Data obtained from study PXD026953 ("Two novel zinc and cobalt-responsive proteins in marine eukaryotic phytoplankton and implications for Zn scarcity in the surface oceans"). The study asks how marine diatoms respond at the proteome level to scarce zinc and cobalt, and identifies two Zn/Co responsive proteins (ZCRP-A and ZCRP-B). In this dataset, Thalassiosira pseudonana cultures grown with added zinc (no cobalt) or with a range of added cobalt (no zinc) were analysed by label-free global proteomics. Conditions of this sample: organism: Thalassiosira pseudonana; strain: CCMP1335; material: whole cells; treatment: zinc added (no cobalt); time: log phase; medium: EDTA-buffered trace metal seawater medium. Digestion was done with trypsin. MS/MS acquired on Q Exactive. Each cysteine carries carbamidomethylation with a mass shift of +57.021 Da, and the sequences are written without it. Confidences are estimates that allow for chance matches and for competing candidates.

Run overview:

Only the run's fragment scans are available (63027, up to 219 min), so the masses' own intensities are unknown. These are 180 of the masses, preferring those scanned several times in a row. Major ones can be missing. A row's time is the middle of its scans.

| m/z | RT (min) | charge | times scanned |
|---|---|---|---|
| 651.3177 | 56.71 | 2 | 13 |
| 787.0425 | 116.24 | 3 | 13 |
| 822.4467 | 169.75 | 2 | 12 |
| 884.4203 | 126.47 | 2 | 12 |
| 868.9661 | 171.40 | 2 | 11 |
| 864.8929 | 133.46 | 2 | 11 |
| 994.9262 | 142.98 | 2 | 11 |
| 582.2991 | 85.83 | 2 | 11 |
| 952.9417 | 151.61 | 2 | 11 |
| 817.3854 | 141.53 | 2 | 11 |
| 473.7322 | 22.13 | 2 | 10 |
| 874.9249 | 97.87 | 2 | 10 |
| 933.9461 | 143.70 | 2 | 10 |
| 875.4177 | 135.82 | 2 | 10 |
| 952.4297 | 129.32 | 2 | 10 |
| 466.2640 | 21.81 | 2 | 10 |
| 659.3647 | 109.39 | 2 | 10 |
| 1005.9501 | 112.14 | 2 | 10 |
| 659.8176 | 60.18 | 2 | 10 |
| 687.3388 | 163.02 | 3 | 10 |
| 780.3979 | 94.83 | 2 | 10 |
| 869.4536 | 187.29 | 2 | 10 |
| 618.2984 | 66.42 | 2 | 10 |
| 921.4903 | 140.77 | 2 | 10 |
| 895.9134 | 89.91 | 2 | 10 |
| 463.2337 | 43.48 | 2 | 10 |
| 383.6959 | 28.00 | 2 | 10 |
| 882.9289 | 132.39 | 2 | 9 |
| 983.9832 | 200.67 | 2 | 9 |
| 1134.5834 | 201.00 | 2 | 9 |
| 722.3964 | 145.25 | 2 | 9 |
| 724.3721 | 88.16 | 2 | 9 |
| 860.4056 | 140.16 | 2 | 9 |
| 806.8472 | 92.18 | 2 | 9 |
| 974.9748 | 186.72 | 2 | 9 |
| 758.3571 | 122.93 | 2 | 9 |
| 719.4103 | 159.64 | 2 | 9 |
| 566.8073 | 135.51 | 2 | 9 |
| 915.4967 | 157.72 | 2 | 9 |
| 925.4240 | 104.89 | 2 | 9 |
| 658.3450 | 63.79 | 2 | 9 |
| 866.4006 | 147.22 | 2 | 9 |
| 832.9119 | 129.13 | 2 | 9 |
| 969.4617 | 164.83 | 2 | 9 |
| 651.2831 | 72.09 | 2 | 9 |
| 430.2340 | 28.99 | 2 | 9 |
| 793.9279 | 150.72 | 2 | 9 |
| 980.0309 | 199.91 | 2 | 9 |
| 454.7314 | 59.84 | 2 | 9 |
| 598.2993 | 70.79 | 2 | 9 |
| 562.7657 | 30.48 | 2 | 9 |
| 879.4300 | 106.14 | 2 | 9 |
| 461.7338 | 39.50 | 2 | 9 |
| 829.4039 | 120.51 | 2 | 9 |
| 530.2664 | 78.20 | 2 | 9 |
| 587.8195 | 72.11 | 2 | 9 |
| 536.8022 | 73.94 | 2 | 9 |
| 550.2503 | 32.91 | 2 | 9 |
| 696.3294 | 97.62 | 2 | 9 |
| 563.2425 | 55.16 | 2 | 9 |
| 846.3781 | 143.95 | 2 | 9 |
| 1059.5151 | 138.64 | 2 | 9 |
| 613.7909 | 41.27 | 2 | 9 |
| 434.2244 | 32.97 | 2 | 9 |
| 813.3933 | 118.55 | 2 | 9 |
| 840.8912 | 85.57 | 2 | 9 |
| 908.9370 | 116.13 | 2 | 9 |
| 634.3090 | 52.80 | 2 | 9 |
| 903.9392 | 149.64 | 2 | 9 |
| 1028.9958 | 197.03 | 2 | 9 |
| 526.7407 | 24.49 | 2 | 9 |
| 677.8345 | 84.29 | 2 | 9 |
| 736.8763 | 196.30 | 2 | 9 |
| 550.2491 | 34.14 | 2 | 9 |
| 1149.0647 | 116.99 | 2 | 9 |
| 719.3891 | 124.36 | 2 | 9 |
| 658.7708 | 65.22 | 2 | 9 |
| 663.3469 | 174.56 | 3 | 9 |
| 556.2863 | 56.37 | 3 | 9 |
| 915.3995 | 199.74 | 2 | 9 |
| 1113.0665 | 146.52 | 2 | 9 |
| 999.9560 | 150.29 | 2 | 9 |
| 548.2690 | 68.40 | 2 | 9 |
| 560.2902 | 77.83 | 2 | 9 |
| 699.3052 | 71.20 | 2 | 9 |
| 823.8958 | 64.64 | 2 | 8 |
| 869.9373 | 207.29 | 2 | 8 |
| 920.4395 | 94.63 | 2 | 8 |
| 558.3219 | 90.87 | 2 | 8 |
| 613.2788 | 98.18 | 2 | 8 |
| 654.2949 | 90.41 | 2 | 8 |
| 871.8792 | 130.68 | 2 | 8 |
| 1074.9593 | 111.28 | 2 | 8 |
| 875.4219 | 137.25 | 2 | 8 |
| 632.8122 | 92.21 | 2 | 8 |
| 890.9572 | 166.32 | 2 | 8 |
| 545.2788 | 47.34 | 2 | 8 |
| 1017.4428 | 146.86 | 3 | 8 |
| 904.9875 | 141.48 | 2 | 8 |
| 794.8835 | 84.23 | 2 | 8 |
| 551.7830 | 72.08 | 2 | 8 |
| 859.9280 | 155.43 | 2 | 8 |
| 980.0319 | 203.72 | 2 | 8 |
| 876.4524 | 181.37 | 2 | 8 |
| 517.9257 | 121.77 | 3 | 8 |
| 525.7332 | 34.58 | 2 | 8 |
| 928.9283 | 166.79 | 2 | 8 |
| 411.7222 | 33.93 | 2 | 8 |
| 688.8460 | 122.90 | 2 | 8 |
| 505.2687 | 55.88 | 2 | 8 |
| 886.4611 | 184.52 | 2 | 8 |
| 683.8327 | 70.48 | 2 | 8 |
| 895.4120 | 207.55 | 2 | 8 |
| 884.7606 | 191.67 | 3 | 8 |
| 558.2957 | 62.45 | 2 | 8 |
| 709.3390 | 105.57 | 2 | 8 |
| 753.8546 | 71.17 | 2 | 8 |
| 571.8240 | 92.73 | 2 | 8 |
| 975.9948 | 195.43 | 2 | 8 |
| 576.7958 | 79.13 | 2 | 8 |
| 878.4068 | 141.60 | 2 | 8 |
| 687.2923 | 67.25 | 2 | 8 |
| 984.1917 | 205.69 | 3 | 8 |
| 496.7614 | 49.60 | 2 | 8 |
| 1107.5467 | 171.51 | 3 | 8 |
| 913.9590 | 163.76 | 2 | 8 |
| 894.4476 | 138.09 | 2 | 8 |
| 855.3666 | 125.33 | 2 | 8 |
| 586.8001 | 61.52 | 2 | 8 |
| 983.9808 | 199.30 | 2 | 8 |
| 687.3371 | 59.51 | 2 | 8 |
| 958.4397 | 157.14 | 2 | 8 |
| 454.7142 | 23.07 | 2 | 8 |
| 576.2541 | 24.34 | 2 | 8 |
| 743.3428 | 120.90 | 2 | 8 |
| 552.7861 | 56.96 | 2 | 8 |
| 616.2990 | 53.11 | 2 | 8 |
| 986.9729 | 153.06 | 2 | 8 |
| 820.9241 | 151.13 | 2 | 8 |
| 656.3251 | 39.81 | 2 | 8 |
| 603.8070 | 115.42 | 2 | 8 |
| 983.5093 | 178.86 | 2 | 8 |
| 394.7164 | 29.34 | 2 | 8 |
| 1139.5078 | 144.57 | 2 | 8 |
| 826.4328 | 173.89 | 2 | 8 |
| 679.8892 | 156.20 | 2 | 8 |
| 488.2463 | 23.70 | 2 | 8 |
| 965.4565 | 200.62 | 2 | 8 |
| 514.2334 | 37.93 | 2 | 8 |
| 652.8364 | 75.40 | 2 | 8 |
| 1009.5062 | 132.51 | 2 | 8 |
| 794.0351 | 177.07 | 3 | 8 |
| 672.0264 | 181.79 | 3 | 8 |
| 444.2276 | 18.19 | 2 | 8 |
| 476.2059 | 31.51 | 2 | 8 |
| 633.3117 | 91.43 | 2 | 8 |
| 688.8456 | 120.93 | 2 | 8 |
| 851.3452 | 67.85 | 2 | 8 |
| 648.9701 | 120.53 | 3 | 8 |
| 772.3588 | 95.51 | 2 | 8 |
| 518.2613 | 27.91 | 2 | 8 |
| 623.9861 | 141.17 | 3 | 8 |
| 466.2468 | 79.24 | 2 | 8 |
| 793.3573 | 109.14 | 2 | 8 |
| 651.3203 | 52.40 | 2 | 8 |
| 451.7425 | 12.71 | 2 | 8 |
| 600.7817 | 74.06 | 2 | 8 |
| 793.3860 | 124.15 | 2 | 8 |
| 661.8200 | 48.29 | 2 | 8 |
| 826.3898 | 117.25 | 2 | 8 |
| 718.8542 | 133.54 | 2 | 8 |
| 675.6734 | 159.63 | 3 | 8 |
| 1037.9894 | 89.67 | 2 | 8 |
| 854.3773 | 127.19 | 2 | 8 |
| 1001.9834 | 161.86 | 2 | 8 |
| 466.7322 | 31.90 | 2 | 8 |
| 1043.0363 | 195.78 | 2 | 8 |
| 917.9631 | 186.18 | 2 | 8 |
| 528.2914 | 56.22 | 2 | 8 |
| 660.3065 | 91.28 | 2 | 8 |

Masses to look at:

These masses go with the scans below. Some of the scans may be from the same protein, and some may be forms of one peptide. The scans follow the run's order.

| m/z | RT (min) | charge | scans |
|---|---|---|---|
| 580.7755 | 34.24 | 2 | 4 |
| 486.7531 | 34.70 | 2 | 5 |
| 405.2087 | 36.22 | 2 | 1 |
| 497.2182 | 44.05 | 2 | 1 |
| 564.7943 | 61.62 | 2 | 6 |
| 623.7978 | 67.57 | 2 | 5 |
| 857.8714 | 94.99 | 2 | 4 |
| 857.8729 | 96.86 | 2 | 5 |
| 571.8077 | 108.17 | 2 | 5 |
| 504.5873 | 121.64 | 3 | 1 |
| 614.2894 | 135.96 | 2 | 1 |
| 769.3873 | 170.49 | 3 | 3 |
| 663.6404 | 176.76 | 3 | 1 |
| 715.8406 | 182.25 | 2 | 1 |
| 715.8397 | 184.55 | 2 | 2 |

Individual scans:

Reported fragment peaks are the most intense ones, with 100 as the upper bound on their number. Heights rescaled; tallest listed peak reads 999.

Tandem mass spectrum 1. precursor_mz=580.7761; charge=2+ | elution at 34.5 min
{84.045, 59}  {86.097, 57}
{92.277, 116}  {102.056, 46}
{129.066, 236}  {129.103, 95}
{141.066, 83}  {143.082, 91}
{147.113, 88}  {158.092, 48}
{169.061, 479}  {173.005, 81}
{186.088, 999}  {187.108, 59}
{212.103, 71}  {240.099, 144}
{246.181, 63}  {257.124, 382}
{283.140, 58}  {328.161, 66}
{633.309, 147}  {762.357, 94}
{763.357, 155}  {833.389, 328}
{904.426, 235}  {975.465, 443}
Interpretation: GQAAAEEEEVK
P(correct): 99%
Close rivals: none close
Source protein: 40S ribosomal protein S8 (RS8, B8CB96, Thalassiosira pseudonana)
Identified fragments:
ion	m/z
E-H2O immonium	84.045
E immonium	102.056
y(1)-H2O	129.103
int(AA)	143.082
y(1)	147.113
a(2)	158.092
b(2)-NH3	169.061
b(2)	186.088
b(3)-NH3	240.099
y(2)	246.181
b(3)	257.124
b(4)	328.161
y(5)	633.309
y(6)	762.357
y(7)	833.389
y(8)	904.426
y(9)	975.465

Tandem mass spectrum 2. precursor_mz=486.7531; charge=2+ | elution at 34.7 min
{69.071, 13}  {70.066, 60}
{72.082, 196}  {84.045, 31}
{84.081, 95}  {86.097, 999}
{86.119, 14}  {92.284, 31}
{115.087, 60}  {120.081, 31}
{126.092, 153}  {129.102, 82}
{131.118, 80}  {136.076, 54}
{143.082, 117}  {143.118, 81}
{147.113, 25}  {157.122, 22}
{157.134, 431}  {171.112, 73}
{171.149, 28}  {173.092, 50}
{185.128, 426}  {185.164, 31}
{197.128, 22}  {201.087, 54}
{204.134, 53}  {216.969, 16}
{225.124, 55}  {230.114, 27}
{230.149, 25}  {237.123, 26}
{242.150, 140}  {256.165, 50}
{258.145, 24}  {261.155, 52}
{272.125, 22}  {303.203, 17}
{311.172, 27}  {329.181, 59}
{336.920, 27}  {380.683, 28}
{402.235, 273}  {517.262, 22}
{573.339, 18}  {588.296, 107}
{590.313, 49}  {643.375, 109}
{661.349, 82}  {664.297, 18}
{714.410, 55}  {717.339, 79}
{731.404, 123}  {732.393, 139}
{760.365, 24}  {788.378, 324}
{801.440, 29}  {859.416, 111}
Interpretation: LAAEADPTGK
P(correct): 99%
Close rivals: none close
Source protein: Glutathione s-transferase (THAPSDRAFT_269866, B8LCI6, Thalassiosira pseudonana)
Identified fragments:
ion	m/z
P immonium	70.066
E-H2O immonium	84.045
K-NH3 immonium	84.081
L/I immonium	86.097
int(AA-CO)	115.087
y(1)-H2O	129.102
int(AA)	143.082
y(1)	147.113
a(2)	157.134
int(AE-CO)	173.092
b(2)	185.128
int(AE)	201.087
y(2)	204.134
b(3)	256.165
int(AAE)	272.125
y(4)	402.235
y(5)	517.262
y(6)	588.296
y(7)	717.339
y(8)	788.378
y(9)	859.416

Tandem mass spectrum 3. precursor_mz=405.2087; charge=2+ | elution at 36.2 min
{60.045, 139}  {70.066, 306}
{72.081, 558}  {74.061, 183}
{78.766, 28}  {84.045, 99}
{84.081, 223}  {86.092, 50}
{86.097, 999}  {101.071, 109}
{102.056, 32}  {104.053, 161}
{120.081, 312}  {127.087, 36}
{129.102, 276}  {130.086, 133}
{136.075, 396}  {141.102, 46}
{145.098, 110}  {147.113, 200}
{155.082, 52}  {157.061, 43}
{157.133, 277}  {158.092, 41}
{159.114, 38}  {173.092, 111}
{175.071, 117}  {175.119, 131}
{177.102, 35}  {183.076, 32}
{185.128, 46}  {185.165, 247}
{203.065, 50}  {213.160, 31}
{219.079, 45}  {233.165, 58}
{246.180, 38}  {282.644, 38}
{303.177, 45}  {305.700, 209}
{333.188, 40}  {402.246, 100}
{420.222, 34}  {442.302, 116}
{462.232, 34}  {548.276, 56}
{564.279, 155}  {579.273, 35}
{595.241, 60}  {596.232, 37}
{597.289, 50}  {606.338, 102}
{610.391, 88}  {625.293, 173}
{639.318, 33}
Interpretation: unassigned

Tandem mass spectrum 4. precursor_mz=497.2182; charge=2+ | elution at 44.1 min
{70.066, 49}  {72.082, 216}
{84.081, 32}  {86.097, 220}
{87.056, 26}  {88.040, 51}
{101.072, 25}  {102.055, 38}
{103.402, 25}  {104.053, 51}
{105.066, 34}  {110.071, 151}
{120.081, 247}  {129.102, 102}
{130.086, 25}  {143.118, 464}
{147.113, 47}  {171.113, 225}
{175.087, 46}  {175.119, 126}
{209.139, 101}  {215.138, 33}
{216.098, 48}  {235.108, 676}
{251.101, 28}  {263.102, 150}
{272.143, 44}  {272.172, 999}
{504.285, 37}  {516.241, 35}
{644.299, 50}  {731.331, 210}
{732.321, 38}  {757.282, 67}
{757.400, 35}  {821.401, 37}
Interpretation: DFSQEDPR
P(correct): 99%
Close rivals: none close
Source protein: Succinate--CoA ligase [ADP-forming] subunit beta, mitochondrial (SCS1, B8BS06, Thalassiosira pseudonana)
Identified fragments:
ion	m/z
P immonium	70.066
a(1)	88.040
Q immonium	101.072
E immonium	102.055
F immonium	120.081
y(1)	175.119
int(SQ)	216.098
a(2)	235.108
b(2)	263.102
y(2)	272.172
y(4)	516.241
y(5)	644.299
y(6)	731.331

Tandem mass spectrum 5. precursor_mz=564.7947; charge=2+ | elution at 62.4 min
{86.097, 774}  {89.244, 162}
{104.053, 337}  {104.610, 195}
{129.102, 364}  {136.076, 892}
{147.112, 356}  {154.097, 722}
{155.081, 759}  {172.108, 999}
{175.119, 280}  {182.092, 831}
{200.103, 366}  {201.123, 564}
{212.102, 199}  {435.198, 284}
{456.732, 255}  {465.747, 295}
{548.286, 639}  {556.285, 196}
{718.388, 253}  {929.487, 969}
Interpretation: QAPNGILCQK
P(correct): 99%
Close rivals: none close
Source protein: Succinate--CoA ligase [ADP-forming] subunit beta, mitochondrial (SCS1, B8BS06, Thalassiosira pseudonana)
Identified fragments:
ion	m/z
L/I immonium	86.097
y(1)-H2O	129.102
y(1)	147.112
a(2)	172.108
b(2)-H2O	182.092
b(2)	200.103
int(PN)	212.102
y(3)	435.198
y(8)-NH3^2	456.732
y(4)	548.286
prec-NH3^2	556.285
y(6)	718.388
y(8)	929.487

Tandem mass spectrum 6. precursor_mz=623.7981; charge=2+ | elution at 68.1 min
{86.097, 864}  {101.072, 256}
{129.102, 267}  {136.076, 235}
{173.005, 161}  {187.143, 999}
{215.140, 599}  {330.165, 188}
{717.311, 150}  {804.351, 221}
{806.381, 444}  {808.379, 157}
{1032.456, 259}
Interpretation: TIDISPTDDNR
P(correct): 90%
Close rivals: none close
Source protein: RL28, ribosomal protein 28 60S large ribosomal subunit (RL28, B8BS56, Thalassiosira pseudonana)
Identified fragments:
ion	m/z
L/I immonium	86.097
a(2)	187.143
b(2)	215.140
b(3)	330.165
y(6)	717.311
y(7)	804.351
y(9)	1032.456

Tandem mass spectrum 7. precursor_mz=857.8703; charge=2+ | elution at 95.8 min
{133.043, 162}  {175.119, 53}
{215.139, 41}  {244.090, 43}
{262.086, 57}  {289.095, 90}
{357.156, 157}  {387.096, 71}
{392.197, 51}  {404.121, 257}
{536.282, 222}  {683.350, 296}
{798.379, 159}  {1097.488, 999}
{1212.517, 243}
Interpretation: ITCQDPSDDFPTYR
P(correct): 99%
Close rivals: none close
Source protein: Chitin-binding type-1 domain-containing protein (THAPS_12594, B5YLV4, Thalassiosira pseudonana)
Identified fragments:
ion	m/z
C(cam) immonium	133.043
y(1)	175.119
b(2)	215.139
int(QD)	244.090
int(TC)	262.086
int(CQ)	289.095
b(3)-H2O	357.156
int(CQD)	404.121
y(4)	536.282
y(5)	683.350
y(6)	798.379
y(9)	1097.488
y(10)	1212.517

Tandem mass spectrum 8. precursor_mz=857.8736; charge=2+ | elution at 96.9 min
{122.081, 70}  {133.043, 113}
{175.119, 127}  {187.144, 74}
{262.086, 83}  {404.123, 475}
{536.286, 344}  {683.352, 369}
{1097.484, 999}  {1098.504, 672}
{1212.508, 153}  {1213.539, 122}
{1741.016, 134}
The same precursor as scan 7. Shared peaks include that scan's y(1), y(4), y(5), y(9) and y(10).
Interpretation: ITCQDPSDDFPTYR
P(correct): 90%
Close rivals: none close
Source protein: Chitin-binding type-1 domain-containing protein (THAPS_12594, B5YLV4, Thalassiosira pseudonana)
Identified fragments:
ion	m/z
C(cam) immonium	133.043
y(1)	175.119
a(2)	187.144
int(TC)	262.086
int(CQD)	404.123
y(4)	536.286
y(5)	683.352
y(9)	1097.484
y(10)	1212.508

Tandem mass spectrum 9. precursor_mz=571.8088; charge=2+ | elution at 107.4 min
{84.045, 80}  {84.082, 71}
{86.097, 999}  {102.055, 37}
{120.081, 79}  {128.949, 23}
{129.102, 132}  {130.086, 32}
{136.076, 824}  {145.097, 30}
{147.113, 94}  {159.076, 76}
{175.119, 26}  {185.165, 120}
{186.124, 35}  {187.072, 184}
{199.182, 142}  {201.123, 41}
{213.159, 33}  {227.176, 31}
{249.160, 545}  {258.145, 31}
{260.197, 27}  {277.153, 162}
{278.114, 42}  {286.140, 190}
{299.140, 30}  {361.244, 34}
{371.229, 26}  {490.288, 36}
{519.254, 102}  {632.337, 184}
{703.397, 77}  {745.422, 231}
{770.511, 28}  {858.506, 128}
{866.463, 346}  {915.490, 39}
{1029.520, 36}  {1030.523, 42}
Interpretation: LYYNVETLK
P(correct): 99%
Close rivals: none close
Source protein: Chitin-binding type-1 domain-containing protein (THAPS_12594, B5YLV4, Thalassiosira pseudonana)
Identified fragments:
ion	m/z
E-H2O immonium	84.045
K-NH3 immonium	84.082
L/I immonium	86.097
E immonium	102.055
y(1)-H2O	129.102
y(1)-NH3	130.086
Y immonium	136.076
y(1)	147.113
a(2)	249.160
y(2)	260.197
b(2)	277.153
int(YN)	278.114
y(3)	361.244
y(4)	490.288
y(6)	703.397
y(7)	866.463
y(8)	1029.520
y(8) M+1	1030.523

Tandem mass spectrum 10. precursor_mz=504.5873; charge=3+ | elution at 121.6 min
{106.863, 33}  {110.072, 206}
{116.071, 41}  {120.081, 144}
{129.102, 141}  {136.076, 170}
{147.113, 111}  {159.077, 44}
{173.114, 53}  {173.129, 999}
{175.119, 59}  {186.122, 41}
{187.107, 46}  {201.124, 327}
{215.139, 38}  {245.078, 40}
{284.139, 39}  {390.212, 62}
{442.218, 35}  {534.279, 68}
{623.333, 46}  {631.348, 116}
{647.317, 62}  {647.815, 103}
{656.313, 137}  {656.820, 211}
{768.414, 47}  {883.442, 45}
Interpretation: SLEDAIDHQIASGR
P(correct): 99%
Close rivals: none close
Source protein: 40S ribosomal protein S8 (RS8, B8CB96, Thalassiosira pseudonana)
Identified fragments:
ion	m/z
H immonium	110.072
int(AS)	159.077
a(2)	173.129
y(1)	175.119
b(2)	201.124
int(ED)	245.078
y(4)	390.212
y(8)^2	442.218
y(10)^2	534.279
y(6)	631.348
y(12)-H2O^2	647.317
y(12)-NH3^2	647.815
y(12)^2	656.313
y(12)^2 M+1	656.820
y(7)	768.414
y(8)	883.442

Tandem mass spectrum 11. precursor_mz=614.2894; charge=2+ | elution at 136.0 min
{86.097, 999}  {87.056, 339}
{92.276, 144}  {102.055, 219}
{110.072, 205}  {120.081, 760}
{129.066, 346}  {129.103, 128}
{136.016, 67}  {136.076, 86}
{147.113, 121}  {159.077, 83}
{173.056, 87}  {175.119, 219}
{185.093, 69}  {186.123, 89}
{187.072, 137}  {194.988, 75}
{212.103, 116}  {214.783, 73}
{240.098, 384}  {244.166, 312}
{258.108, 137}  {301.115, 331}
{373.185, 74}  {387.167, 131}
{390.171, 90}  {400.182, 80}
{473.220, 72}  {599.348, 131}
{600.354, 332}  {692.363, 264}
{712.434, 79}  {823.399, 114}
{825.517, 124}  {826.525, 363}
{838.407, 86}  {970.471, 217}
Interpretation: EQFMSVDFPK
P(correct): 99%
Close rivals: none close
Source protein: Glutathione s-transferase (THAPSDRAFT_269866, B8LCI6, Thalassiosira pseudonana)
Identified fragments:
ion	m/z
a(1)	102.055
F immonium	120.081
y(1)-H2O	129.103
y(1)	147.113
b(2)-H2O	240.098
y(2)	244.166
b(2)	258.108
b(3)-H2O	387.167
y(6)	692.363
y(7)	823.399
y(8)	970.471

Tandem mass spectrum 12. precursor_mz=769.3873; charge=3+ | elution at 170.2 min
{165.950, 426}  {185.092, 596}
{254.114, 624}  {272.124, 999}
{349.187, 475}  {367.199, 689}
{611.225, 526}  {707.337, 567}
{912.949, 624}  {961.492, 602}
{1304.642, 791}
Interpretation: SPSLPFMNKPALLDPSM(+15.99)PGYK
P(correct): 75%
Close rivals: SPSLPFM(+15.99)NKPALLDPSMPGYK [15%]
The fragments leave the site open.
Source protein: Fucoxanthin chl a/c light-harvesting protein (Lhcr7, B8BYV4, Thalassiosira pseudonana)
Identified fragments under the best match:
ion	m/z
b(2)	185.092
b(3)-H2O	254.114
b(3)	272.124
y(3)-H2O	349.187
y(3)	367.199
y(16)^2	912.949
y(17)^2	961.492
y(12)	1304.642

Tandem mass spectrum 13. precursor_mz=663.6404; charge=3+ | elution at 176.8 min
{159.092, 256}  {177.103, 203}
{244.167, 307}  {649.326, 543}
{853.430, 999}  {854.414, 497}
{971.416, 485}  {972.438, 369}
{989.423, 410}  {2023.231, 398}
Interpretation: ESGEREPGFFGFGSNFPK
P(correct): 60%
Close rivals: something unlisted [40%]
Source protein: Fucoxanthin chl a/c light-harvesting protein (Lhcr7, B8BYV4, Thalassiosira pseudonana), if the peptide is right
Identified fragments:
ion	m/z
y(2)	244.167
y(6)	649.326
y(8)	853.430
b(9)-H2O	971.416
b(9)	989.423

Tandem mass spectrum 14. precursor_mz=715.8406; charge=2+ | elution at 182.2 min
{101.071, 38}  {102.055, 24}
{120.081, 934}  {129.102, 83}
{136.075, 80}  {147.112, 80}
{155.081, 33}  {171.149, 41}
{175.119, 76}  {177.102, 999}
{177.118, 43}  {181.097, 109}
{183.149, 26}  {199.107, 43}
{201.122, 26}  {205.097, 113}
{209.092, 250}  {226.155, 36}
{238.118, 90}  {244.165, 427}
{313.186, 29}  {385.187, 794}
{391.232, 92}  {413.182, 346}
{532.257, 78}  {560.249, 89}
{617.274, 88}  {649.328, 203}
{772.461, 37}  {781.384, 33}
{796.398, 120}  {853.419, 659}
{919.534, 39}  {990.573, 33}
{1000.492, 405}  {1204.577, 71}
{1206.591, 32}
Interpretation: EPGFFGFGSNFPK
P(correct): 99%
Close rivals: none close
Source protein: Fucoxanthin chl a/c light-harvesting protein (Lhcr7, B8BYV4, Thalassiosira pseudonana)
Identified fragments:
ion	m/z
a(1)	102.055
F immonium	120.081
y(1)-H2O	129.102
y(1)	147.112
int(PG)	155.081
int(GF-CO)	177.102
a(2)	199.107
int(GF)	205.097
b(2)-H2O	209.092
y(2)-H2O	226.155
y(2)	244.165
y(3)	391.232
b(4)-H2O	413.182
b(5)-H2O	560.249
b(6)-H2O	617.274
y(6)	649.328
y(7)	796.398
y(8)	853.419
y(9)	1000.492
y(11)	1204.577

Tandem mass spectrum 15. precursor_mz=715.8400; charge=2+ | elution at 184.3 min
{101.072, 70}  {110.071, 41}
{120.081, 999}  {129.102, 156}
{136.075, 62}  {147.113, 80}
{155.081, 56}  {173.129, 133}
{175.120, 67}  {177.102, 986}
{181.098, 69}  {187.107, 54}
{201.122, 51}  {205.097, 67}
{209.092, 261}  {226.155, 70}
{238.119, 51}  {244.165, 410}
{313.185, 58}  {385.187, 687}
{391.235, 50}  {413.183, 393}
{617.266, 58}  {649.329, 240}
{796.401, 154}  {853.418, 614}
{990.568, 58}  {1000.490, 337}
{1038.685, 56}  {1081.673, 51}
The same precursor as scan 14, but 2 min later. Recurring here: scan 14's y(1), y(2), y(3), y(6), y(7), y(8) and y(9).
Interpretation: EPGFFGFGSNFPK
P(correct): 99%
Close rivals: none close
Source protein: Fucoxanthin chl a/c light-harvesting protein (Lhcr7, B8BYV4, Thalassiosira pseudonana)
Identified fragments:
ion	m/z
F immonium	120.081
y(1)-H2O	129.102
y(1)	147.113
int(PG)	155.081
int(GF-CO)	177.102
int(GF)	205.097
b(2)-H2O	209.092
y(2)-H2O	226.155
y(2)	244.165
y(3)	391.235
b(4)-H2O	413.183
b(6)-H2O	617.266
y(6)	649.329
y(7)	796.401
y(8)	853.418
y(9)	1000.490

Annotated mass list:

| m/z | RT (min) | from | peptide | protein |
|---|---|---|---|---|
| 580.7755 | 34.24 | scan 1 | GQAAAEEEEVK | RS8 |
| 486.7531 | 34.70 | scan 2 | LAAEADPTGK | Glutathione s-transferase (B8LCI6) |
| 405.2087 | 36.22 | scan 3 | no label | - |
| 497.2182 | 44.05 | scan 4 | DFSQEDPR | SCS1 |
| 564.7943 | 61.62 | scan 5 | QAPNGILCQK | SCS1 |
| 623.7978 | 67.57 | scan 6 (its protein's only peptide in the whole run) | TIDISPTDDNR | RL28 (rests on one peptide) |
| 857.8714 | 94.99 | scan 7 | ITCQDPSDDFPTYR | Chitin-binding type-1 domain-containing protein (B5YLV4) |
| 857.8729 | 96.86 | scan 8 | ITCQDPSDDFPTYR | Chitin-binding type-1 domain-containing protein (B5YLV4) |
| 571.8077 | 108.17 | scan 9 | LYYNVETLK | Chitin-binding type-1 domain-containing protein (B5YLV4) |
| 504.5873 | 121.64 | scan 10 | SLEDAIDHQIASGR | RS8 |
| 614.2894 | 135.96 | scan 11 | EQFMSVDFPK | Glutathione s-transferase (B8LCI6) |
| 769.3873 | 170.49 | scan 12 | SPSLPFMNKPALLDPSM(+15.99)PGYK (site uncertain) | Lhcr7 |
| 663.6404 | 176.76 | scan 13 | ESGEREPGFFGFGSNFPK (uncertain) | Lhcr7, if the peptide is right |
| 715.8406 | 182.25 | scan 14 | EPGFFGFGSNFPK | Lhcr7 |
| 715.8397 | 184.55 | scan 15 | EPGFFGFGSNFPK | Lhcr7 |

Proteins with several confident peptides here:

- Scans 1 and 10: 2 peptides of 40S ribosomal protein S8 (RS8, B8CB96, Thalassiosira pseudonana). These scans cover residues 126-136 and 153-166 of its 200 residues.
- Scans 2 and 11: 2 peptides of Glutathione s-transferase (THAPSDRAFT_269866, B8LCI6, Thalassiosira pseudonana). These scans cover residues 84-93 and 154-163 of its 238 residues.
- Scans 4 and 5: 2 peptides of Succinate--CoA ligase [ADP-forming] subunit beta, mitochondrial (SCS1, B8BS06, Thalassiosira pseudonana). These scans cover residues 98-107 and 248-255 of its 419 residues.
- Scans 7, 8 and 9: 2 peptides of Chitin-binding type-1 domain-containing protein (THAPS_12594, B5YLV4, Thalassiosira pseudonana). These scans cover residues 112-134 of its 862 residues.
- Scans 12, 14 and 15: 2 peptides of Fucoxanthin chl a/c light-harvesting protein (Lhcr7, B8BYV4, Thalassiosira pseudonana). These scans cover residues 35-55 and 156-168 of its 214 residues. Scan 13 may belong here too.